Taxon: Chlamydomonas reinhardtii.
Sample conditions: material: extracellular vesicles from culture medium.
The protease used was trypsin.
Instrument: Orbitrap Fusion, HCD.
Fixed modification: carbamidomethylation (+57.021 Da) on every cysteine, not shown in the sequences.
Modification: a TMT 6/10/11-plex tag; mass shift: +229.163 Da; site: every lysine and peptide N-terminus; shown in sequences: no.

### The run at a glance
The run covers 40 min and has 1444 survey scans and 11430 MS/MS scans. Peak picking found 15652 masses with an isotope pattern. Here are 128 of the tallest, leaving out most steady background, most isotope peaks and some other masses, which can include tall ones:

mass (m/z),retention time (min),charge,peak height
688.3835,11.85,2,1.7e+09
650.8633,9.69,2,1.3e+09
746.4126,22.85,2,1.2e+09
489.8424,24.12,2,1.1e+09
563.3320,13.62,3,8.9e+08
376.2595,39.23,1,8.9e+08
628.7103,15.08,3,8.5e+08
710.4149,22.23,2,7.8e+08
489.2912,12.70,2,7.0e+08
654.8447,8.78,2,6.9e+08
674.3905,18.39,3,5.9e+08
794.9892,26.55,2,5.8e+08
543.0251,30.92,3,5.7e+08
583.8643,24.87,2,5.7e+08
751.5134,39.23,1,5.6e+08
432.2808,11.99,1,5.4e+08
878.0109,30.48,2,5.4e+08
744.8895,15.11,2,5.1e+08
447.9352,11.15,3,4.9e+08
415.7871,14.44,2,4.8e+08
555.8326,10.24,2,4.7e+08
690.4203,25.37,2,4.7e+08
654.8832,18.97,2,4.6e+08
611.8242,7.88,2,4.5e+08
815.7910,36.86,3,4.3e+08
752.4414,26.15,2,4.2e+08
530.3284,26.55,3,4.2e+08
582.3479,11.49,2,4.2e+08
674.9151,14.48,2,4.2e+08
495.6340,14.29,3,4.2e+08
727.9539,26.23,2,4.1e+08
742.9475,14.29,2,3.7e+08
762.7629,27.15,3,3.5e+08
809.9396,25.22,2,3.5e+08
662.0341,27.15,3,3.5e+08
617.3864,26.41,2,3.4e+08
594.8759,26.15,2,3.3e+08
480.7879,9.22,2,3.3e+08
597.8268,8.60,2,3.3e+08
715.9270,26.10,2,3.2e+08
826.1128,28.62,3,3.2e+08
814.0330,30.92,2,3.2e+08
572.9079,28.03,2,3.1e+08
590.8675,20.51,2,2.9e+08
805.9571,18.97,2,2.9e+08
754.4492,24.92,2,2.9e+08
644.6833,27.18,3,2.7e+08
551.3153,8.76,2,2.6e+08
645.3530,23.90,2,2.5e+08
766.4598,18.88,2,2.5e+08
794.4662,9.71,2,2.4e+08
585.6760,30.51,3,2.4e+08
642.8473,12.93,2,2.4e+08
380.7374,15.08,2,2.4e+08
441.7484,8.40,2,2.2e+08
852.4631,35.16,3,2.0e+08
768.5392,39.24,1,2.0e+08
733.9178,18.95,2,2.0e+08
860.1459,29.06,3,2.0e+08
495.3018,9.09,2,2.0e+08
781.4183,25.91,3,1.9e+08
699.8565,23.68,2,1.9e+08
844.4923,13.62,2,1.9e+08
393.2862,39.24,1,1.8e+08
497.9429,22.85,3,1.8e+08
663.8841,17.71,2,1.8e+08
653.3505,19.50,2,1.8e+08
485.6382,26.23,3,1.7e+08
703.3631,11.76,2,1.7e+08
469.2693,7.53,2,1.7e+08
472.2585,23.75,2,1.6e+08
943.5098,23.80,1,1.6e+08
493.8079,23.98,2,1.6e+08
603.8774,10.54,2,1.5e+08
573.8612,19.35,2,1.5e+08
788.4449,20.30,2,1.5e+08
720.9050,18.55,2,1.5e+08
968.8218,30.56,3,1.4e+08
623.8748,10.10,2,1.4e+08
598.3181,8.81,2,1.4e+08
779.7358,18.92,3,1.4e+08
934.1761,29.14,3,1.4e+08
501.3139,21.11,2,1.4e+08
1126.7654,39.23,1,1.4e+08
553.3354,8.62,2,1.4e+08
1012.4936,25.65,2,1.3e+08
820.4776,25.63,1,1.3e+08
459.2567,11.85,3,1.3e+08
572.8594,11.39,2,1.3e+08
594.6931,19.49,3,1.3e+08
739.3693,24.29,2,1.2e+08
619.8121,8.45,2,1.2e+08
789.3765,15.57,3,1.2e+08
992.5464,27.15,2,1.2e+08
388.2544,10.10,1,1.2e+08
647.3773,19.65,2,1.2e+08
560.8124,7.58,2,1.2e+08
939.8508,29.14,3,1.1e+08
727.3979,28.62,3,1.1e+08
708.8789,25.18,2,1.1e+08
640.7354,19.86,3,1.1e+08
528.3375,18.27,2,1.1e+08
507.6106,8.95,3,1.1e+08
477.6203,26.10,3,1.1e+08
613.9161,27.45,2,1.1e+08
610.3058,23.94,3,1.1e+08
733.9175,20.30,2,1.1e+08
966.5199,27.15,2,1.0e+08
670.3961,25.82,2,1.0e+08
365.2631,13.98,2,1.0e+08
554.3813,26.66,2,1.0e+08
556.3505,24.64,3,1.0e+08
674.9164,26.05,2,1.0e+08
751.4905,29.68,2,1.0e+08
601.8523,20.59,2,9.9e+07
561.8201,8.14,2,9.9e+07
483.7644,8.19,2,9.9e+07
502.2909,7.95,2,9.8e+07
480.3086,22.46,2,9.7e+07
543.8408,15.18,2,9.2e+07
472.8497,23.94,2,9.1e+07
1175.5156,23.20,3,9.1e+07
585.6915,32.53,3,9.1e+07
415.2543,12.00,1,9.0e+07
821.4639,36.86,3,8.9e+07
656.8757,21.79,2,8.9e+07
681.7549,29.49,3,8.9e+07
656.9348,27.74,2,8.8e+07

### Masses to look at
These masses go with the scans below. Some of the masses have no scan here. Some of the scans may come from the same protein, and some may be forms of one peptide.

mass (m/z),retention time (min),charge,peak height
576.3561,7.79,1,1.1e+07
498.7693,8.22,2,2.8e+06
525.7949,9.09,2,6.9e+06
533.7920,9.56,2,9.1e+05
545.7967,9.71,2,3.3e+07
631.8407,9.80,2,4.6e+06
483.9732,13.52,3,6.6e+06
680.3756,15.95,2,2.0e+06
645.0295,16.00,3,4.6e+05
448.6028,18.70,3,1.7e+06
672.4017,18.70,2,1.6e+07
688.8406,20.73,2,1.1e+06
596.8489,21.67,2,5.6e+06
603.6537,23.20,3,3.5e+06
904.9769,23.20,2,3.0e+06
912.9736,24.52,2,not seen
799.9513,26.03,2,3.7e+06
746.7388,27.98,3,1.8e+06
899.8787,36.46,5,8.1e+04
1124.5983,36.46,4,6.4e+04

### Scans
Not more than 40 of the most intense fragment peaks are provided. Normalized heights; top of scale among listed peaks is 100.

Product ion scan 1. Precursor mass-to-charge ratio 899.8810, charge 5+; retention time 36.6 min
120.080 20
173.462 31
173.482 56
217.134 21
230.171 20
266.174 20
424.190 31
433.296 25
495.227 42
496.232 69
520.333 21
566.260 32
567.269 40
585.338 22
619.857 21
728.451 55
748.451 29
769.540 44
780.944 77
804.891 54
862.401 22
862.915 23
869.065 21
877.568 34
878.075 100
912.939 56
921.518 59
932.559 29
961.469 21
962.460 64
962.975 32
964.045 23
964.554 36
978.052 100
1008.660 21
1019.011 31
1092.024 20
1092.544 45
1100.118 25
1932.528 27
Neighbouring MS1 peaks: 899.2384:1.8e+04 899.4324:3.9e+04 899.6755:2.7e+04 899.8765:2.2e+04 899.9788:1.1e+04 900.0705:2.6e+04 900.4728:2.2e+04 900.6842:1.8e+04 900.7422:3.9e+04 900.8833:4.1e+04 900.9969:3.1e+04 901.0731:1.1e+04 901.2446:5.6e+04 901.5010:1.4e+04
Peptide call: VLSGAAPGAERPPGAPPSLPFIFLVTDGCVQDEKDICR - 0.90
Protein: VWFA domain-containing protein (CHLRE_08g364300v5, A0A2K3DGS4)
Matched peaks:
immonium F: 120.08
intact tag: 230.17
b11^2: 619.86
b6: 728.45
b15^2: 780.94
y11^2: 804.89
y12^2: 862.40
y13^2: 912.94
b18^2: 921.52
y14^2: 962.46
b19^2: 978.05
y15^2: 1019.01
y16^2: 1092.54
b21^2: 1100.12

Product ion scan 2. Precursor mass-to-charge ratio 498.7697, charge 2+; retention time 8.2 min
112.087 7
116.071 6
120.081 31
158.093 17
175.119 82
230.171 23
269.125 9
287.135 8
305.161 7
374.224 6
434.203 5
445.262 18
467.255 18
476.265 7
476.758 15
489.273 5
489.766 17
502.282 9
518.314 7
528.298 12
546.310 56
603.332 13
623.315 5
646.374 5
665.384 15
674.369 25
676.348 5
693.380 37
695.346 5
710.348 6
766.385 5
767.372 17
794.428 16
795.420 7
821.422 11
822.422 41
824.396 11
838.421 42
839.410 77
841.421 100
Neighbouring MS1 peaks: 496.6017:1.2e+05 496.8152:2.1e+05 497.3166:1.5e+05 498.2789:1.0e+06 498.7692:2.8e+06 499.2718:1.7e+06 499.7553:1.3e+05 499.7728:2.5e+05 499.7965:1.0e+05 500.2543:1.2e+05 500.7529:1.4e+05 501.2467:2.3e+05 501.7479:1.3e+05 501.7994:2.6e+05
Peptide call: GSATFER - 0.99
Protein: CHRD domain-containing protein (CHLRE_12g533150v5, A8IVS3)
Matched peaks:
immonium R-NH3: 112.09
immonium F: 120.08
y1-NH3: 158.09
y1: 175.12
intact tag: 230.17
y2-NH3: 287.14
b2: 374.22
y3-NH3: 434.20
b3: 445.26
precursor-H2O^2: 489.77
a4: 518.31
b4-H2O: 528.30
b4: 546.31
y5: 623.32
a5: 665.38
b5: 693.38
y6: 710.35
a6: 794.43
b6: 822.42

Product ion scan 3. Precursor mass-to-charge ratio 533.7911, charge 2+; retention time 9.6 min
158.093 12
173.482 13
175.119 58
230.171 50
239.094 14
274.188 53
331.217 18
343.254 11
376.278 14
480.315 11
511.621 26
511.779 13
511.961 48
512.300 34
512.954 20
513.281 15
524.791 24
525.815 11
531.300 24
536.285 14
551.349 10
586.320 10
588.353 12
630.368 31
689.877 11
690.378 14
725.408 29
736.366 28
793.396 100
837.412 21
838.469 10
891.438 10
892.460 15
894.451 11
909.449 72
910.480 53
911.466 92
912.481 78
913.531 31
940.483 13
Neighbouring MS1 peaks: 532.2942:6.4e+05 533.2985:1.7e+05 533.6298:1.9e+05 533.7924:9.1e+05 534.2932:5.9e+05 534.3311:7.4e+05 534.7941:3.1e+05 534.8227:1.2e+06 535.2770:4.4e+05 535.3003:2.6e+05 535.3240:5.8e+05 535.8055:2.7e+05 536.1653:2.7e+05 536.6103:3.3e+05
Peptide call: TAEVM[Dioxidation]VR - 0.90
Protein: Intraflagellar transport protein 122 homolog (IFT122, H9CTG6)
Matched peaks:
y1-NH3: 158.09
y1: 175.12
intact tag: 230.17
y2: 274.19
b1: 331.22
b3-H2O: 513.28
precursor-H2O^2: 524.79
b3: 531.30
y4: 536.29
b4: 630.37
y6: 736.37
b5: 793.40
b6: 892.46

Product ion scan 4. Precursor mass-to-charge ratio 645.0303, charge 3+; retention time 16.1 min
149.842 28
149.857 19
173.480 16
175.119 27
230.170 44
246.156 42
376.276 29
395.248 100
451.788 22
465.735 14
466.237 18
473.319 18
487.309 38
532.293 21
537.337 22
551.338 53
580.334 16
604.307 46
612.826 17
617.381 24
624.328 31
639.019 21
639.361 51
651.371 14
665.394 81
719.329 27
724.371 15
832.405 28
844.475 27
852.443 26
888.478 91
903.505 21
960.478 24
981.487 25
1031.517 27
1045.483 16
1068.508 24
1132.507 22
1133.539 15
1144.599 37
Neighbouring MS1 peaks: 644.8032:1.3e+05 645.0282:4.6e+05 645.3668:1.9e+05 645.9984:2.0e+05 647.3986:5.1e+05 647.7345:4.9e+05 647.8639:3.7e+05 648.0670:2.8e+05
Peptide call: KSDLAQLDQTEAR - 0.99
Protein: C1q domain-containing protein (CHLRE_02g118750v5, A0A2K3E3H6)
Matched peaks:
y1: 175.12
intact tag: 230.17
y2: 246.16
b3^2: 395.25
b4^2: 451.79
b5^2: 487.31
b6^2: 551.34
y5: 604.31
precursor-NH3^3: 639.36
b8^2: 665.39
y6: 719.33
b11^2: 844.48
y8: 960.48
y9: 1031.52
y10: 1144.60

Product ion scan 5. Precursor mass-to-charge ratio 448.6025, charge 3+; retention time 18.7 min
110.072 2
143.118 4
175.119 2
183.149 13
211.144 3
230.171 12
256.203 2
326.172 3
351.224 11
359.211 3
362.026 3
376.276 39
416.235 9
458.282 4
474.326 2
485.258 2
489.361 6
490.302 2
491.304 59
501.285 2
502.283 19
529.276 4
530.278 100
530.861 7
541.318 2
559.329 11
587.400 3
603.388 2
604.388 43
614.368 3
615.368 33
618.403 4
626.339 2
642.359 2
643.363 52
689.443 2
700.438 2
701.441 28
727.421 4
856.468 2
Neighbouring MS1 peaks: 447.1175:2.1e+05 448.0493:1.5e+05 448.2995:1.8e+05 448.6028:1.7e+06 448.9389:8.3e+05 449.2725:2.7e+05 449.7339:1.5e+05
Peptide call: EGNLPLDK - 0.98
Protein: VWFA domain-containing protein (CHLRE_08g364300v5, A0A2K3DGS4)
Matched peaks:
internal-LP-CO: 183.15
internal-LP: 211.14
intact tag: 230.17
internal-PLD: 326.17
y4^2: 351.22
b1: 359.21
y1: 376.28
b2: 416.24
y2: 491.30
a3: 502.28
b3: 530.28
y3: 604.39
a4: 615.37
b4-NH3: 626.34
b4: 643.36
y4: 701.44

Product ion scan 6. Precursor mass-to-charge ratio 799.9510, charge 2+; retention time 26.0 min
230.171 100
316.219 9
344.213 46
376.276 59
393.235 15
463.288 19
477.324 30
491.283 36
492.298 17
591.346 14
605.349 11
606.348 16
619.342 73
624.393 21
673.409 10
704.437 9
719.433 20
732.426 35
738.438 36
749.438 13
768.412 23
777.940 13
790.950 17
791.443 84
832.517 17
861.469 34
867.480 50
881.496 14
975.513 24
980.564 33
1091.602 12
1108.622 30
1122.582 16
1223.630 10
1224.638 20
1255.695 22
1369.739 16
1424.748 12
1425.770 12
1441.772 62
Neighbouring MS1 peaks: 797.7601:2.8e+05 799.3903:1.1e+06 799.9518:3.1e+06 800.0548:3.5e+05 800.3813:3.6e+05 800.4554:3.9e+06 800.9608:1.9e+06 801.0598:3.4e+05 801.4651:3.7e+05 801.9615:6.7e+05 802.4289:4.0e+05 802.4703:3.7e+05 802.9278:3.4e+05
Peptide call: NFQIENFTK - 0.99
Protein: DNA-directed RNA polymerase subunit beta C-terminal section (rpoB2, Q8HTL7)
Matched peaks:
intact tag: 230.17
a1: 316.22
b1: 344.21
y1: 376.28
a2: 463.29
y2: 477.32
b2: 491.28
a3: 591.35
b3: 619.34
y3: 624.39
a4: 704.44
b4: 732.43
y4: 738.44
precursor-H2O^2: 790.95
precursor-NH3^2: 791.44
b5: 861.47
y5: 867.48
b6: 975.51
y6: 980.56
y7-NH3: 1091.60
y7: 1108.62
b7: 1122.58
b8: 1223.63
y8: 1255.70

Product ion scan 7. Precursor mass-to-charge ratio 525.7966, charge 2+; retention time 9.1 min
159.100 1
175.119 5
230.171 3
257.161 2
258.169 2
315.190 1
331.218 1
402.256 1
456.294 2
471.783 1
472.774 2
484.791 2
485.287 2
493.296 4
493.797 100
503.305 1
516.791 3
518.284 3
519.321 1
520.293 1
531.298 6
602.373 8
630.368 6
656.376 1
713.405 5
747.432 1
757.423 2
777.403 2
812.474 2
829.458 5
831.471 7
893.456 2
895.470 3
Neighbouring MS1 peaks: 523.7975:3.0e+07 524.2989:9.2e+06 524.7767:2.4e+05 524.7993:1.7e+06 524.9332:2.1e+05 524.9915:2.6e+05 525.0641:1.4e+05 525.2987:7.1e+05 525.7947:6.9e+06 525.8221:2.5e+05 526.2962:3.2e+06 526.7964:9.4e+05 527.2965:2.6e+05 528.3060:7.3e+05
Against scan 3, the neutral mass is about 15.99 Da lighter. Shared peaks include scan 3's b1, b3, b4 and y1. Moved by the same mass: that scan's b5 to 777.40, y4 to 520.29.
Peptide call: TAEVM[Oxidation]VR - 0.99
Protein: Intraflagellar transport protein 122 homolog (IFT122, H9CTG6)
Matched peaks:
y1: 175.12
intact tag: 230.17
y2-NH3: 257.16
b1: 331.22
b2: 402.26
y4-CH4SO: 456.29
precursor-CH4SO^2: 493.80
a3: 503.31
precursor-H2O^2: 516.79
y4: 520.29
b3: 531.30
a4: 602.37
b4: 630.37
y6-CH4SO: 656.38
b5-CH4SO: 713.41
b5: 777.40
b6-CH4SO: 812.47

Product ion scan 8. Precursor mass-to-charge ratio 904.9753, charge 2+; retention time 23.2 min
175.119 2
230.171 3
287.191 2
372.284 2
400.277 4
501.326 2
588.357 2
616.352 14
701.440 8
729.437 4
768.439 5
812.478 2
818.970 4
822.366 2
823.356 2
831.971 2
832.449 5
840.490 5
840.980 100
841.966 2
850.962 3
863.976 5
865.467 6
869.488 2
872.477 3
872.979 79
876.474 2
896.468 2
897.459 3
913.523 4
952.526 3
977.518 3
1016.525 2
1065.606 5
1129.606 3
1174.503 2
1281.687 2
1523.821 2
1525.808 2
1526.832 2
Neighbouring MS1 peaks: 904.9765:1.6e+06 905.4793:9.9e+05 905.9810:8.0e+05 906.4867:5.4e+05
Peptide call: GLTDIM[Oxidation]TPLQTAM[Oxidation]R - 0.90
Protein: VWFA domain-containing protein (CHLRE_08g364300v5, A0A2K3DGS4)
Matched peaks:
y1: 175.12
intact tag: 230.17
b1: 287.19
a2: 372.28
b2: 400.28
b3: 501.33
a4: 588.36
b4: 616.35
a5: 701.44
b5: 729.44
y7-CH4SO: 768.44
b6-CH4SO: 812.48
y8-CH4SO: 869.49
precursor-CH4SO^2: 872.98
b6: 876.47
precursor-NH3^2: 896.47
b7-CH4SO: 913.52
b7: 977.52
y9-CH4SO: 1016.53
y10-CH4SO: 1129.61

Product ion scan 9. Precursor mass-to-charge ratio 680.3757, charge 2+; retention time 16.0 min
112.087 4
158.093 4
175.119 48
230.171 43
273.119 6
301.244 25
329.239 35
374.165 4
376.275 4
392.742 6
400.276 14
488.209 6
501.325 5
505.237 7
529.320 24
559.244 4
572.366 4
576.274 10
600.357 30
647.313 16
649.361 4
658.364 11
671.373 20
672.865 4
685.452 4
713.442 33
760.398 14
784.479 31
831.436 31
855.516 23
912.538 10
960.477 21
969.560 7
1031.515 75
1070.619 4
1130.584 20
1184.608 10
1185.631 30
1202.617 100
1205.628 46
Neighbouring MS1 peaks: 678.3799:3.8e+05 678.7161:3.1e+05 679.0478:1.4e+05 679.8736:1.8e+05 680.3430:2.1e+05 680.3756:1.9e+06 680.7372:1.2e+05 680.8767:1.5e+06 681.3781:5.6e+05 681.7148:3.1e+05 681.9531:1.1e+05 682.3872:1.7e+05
Peptide call: VAEALAAGGTDR - 0.99
Protein: Argonaute-like protein (CHLRE_16g689647v5, A0A2K3CW87)
Matched peaks:
immonium R-NH3: 112.09
y1-NH3: 158.09
y1: 175.12
intact tag: 230.17
y2-NH3: 273.12
a1: 301.24
b1: 329.24
y3-NH3: 374.17
b2: 400.28
y5-NH3: 488.21
a3: 501.33
y5: 505.24
b3: 529.32
y6-NH3: 559.24
a4: 572.37
y6: 576.27
b4: 600.36
y7: 647.31
precursor-H2O^2: 671.37
b5: 713.44
y8: 760.40
b6: 784.48
y9: 831.44
b7: 855.52
b8: 912.54
y10: 960.48
b9: 969.56
y11: 1031.52
b11: 1185.63

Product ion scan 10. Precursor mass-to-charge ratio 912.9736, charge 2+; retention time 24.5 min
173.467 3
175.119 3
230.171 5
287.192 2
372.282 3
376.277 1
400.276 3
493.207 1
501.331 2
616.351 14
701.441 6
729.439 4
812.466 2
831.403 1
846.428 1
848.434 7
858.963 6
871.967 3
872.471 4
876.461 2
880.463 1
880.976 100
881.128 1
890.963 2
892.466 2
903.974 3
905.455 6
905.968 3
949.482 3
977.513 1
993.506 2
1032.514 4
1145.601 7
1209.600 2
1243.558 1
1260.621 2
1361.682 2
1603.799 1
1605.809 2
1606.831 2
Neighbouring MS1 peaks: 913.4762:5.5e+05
Relative to scan 8, the neutral mass is about 16.00 Da heavier. The peaks in common include that scan's b1, b2, b3, b4, b5, b6, b7 and y1.
Peptide call: GLTDIM[Oxidation]TPLQTAM[Dioxidation]R - 0.85; else something unlisted - 0.15
Protein: VWFA domain-containing protein (CHLRE_08g364300v5, A0A2K3DGS4)
Matched peaks:
y1: 175.12
intact tag: 230.17
b1: 287.19
a2: 372.28
b2: 400.28
y4-NH3: 493.21
b3: 501.33
b4: 616.35
a5: 701.44
b5: 729.44
y7-NH3: 831.40
y7: 848.43
b6: 876.46
precursor-CH4SO^2: 880.98
precursor-H2O^2: 903.97
y8: 949.48
b7: 977.51
y9-CH4SO: 1032.51
y10-CH4SO: 1145.60
y10: 1209.60
y11-CH4SO: 1260.62
y12-CH4SO: 1361.68

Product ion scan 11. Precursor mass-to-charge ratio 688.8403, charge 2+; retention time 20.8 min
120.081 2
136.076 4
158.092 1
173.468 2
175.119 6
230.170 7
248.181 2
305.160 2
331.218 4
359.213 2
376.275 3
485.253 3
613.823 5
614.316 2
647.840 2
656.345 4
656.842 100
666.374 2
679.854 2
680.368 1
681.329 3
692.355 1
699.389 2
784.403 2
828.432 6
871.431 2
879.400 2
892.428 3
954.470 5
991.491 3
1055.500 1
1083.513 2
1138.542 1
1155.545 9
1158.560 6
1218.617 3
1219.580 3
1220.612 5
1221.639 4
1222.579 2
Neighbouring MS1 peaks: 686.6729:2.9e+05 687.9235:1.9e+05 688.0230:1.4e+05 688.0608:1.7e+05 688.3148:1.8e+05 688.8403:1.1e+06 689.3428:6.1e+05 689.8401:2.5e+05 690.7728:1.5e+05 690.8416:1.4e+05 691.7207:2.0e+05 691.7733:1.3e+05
Peptide call: EM[Oxidation]SVAEYFR - 0.99
Protein: Argonaute-like protein (CHLRE_16g689647v5, A0A2K3CW87)
Matched peaks:
immonium F: 120.08
immonium Y: 136.08
y1-NH3: 158.09
y1: 175.12
intact tag: 230.17
y2-NH3: 305.16
a1: 331.22
b1: 359.21
y3: 485.25
precursor-CH4SO^2: 656.84
b4: 692.36
b5-CH4SO: 699.39
y6: 784.40
b6-CH4SO: 828.43
y7: 871.43
b6: 892.43
y8-CH4SO: 954.47
b7-CH4SO: 991.49
b7: 1055.50

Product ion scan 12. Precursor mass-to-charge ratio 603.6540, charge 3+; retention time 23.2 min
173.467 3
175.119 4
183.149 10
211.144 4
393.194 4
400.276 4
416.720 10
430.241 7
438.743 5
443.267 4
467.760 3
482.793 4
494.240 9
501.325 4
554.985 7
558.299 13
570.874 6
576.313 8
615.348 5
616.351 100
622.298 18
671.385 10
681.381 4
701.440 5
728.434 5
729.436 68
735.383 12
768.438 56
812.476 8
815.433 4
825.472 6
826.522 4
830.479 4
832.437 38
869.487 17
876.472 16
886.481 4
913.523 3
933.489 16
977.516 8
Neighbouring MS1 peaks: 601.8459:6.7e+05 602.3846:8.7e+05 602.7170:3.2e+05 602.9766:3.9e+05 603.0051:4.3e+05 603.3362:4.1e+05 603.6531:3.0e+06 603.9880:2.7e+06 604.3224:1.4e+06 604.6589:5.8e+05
Same neutral mass as scan 8, in a different charge state and at about the same time. Recurring here: scan 8's b2, b3, b4, b5, b6, b7 and y1.
Peptide call: GLTDIM[Oxidation]TPLQTAM[Oxidation]R - 0.99
Protein: VWFA domain-containing protein (CHLRE_08g364300v5, A0A2K3DGS4)
Matched peaks:
y1: 175.12
internal-PL-CO: 183.15
internal-PL: 211.14
y3: 393.19
b2: 400.28
y7^2: 416.72
y4-CH4SO: 430.24
y4: 494.24
b3: 501.33
y5-CH4SO: 558.30
b4: 616.35
y5: 622.30
y6-CH4SO: 671.39
a5: 701.44
b5: 729.44
y6: 735.38
y7-CH4SO: 768.44
b6-CH4SO: 812.48
y7: 832.44
y8-CH4SO: 869.49
b6: 876.47
b7-CH4SO: 913.52
y8: 933.49
b7: 977.52

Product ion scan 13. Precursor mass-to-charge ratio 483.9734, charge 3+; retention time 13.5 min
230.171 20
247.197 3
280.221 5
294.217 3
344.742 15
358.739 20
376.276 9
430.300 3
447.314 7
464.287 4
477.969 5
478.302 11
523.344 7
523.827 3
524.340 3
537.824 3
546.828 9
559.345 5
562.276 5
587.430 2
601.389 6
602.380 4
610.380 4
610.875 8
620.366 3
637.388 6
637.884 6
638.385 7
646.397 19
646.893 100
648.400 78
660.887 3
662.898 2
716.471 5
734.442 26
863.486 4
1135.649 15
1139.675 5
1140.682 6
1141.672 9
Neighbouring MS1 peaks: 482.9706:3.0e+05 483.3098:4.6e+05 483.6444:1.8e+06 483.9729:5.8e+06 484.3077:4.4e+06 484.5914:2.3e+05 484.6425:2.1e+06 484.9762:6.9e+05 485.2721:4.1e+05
Peptide call: unidentified

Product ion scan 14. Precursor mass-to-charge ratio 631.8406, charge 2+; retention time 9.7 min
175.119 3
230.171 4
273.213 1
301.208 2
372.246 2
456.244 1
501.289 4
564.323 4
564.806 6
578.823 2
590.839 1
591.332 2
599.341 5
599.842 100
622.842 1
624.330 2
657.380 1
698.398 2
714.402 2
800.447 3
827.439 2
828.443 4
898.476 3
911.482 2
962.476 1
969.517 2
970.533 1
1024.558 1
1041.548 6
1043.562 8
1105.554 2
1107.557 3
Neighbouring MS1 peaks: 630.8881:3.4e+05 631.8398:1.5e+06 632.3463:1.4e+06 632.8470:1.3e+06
Peptide call: AAEVGGNM[Oxidation]LR - 0.90
Protein: Intraflagellar transport protein 122 homolog (IFT122, H9CTG6)
Matched peaks:
y1: 175.12
intact tag: 230.17
a1: 273.21
b1: 301.21
b2: 372.25
b3: 501.29
precursor-CH4SO^2: 599.84
precursor-H2O^2: 622.84
b5: 657.38
y7-CH4SO: 698.40
b6: 714.40
a7: 800.45
y8-CH4SO: 827.44
b7: 828.44
y9-CH4SO: 898.48
b8-CH4SO: 911.48
y9: 962.48

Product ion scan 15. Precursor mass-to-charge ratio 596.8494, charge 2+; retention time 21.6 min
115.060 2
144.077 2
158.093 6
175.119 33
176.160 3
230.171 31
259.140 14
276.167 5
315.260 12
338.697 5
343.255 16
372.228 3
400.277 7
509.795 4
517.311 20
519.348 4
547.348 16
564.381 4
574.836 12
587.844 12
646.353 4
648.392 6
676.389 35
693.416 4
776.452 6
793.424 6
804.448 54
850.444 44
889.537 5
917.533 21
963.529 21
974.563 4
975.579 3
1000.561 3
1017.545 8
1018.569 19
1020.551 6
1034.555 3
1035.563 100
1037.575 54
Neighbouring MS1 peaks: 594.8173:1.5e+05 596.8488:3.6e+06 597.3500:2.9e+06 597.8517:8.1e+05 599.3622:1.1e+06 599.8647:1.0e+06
Peptide call: LGFEQITR - 0.99
Protein: DNA-directed RNA polymerase subunit beta C-terminal section (rpoB2, Q8HTL7)
Matched peaks:
y1-NH3: 158.09
y1: 175.12
intact tag: 230.17
y2-NH3: 259.14
y2: 276.17
a1: 315.26
b1: 343.26
y3-NH3: 372.23
b2: 400.28
y4: 517.31
a3: 519.35
b3: 547.35
precursor-H2O^2: 587.84
y5: 646.35
a4: 648.39
b4: 676.39
a5: 776.45
y6: 793.42
b5: 804.45
y7: 850.44
a6: 889.54
b6: 917.53
b7-H2O: 1000.56

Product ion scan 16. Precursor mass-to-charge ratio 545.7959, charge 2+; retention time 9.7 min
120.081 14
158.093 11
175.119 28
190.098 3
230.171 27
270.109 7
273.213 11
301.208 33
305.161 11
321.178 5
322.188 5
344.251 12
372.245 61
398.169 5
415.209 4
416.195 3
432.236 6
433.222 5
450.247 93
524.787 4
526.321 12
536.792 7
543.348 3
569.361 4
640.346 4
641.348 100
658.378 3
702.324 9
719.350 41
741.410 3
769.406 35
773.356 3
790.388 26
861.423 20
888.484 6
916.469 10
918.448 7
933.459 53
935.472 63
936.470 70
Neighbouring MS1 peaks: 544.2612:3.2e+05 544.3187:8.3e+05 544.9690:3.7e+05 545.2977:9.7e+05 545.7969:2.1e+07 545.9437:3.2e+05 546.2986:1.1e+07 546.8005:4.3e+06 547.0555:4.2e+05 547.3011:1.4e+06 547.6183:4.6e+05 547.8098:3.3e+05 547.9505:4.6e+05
Peptide call: AAPGDQFR - 0.99
Protein: VWFA domain-containing protein (CHLRE_08g364300v5, A0A2K3DGS4)
Matched peaks:
immonium F: 120.08
y1-NH3: 158.09
y1: 175.12
intact tag: 230.17
internal-PGD: 270.11
a1: 273.21
b1: 301.21
y2-NH3: 305.16
y2: 322.19
a2: 344.25
b2: 372.25
internal-PGDQ: 398.17
y3-H2O: 432.24
y3-NH3: 433.22
y3: 450.25
b4: 526.32
precursor-H2O^2: 536.79
b5: 641.35
y6-NH3: 702.32
y6: 719.35
a6: 741.41
b6: 769.41
y7-NH3: 773.36
y7: 790.39
a7: 888.48
b7: 916.47

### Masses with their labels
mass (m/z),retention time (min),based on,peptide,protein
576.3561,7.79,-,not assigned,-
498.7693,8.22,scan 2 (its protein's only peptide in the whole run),GSATFER,CHRD domain-containing protein (A8IVS3) (rests on one peptide)
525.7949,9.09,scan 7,TAEVM[Oxidation]VR,IFT122
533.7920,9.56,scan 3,TAEVM[Dioxidation]VR,IFT122
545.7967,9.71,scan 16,AAPGDQFR,VWFA domain-containing protein (A0A2K3DGS4)
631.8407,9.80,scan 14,AAEVGGNM[Oxidation]LR,IFT122
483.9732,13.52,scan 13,not assigned,-
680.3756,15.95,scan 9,VAEALAAGGTDR,Argonaute-like protein (A0A2K3CW87)
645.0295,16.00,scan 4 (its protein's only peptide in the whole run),KSDLAQLDQTEAR,C1q domain-containing protein (A0A2K3E3H6) (rests on one peptide)
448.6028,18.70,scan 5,EGNLPLDK,VWFA domain-containing protein (A0A2K3DGS4)
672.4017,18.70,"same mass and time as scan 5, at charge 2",EGNLPLDK,VWFA domain-containing protein (A0A2K3DGS4)
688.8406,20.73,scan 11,EM[Oxidation]SVAEYFR,Argonaute-like protein (A0A2K3CW87)
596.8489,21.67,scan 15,LGFEQITR,rpoB2
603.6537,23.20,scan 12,GLTDIM[Oxidation]TPLQTAM[Oxidation]R,VWFA domain-containing protein (A0A2K3DGS4)
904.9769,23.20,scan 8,GLTDIM[Oxidation]TPLQTAM[Oxidation]R,VWFA domain-containing protein (A0A2K3DGS4)
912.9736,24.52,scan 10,GLTDIM[Oxidation]TPLQTAM[Dioxidation]R,VWFA domain-containing protein (A0A2K3DGS4)
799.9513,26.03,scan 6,NFQIENFTK,rpoB2
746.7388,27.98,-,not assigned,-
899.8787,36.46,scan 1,VLSGAAPGAERPPGAPPSLPFIFLVTDGCVQDEKDICR,VWFA domain-containing protein (A0A2K3DGS4)
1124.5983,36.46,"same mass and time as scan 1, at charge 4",VLSGAAPGAERPPGAPPSLPFIFLVTDGCVQDEKDICR,VWFA domain-containing protein (A0A2K3DGS4)

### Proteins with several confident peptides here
- Scans 1, 5, 8, 10, 12 and 16: 4 peptides of VWFA domain-containing protein (CHLRE_08g364300v5, A0A2K3DGS4). These scans cover residues 175-182, 402-453 and 605-612 of its 770 residues.
- Scans 3, 7 and 14: 2 peptides of Intraflagellar transport protein 122 homolog (IFT122, H9CTG6). These scans cover residues 1085-1094 and 1130-1136 of its 1239 residues.
- Scans 6 and 15: 2 peptides of DNA-directed RNA polymerase subunit beta C-terminal section (rpoB2, Q8HTL7). These scans cover residues 28-36 and 190-197 of its 626 residues.
- Scans 9 and 11: 2 peptides of Argonaute-like protein (CHLRE_16g689647v5, A0A2K3CW87). These scans cover residues 454-462 and 533-544 of its 1053 residues.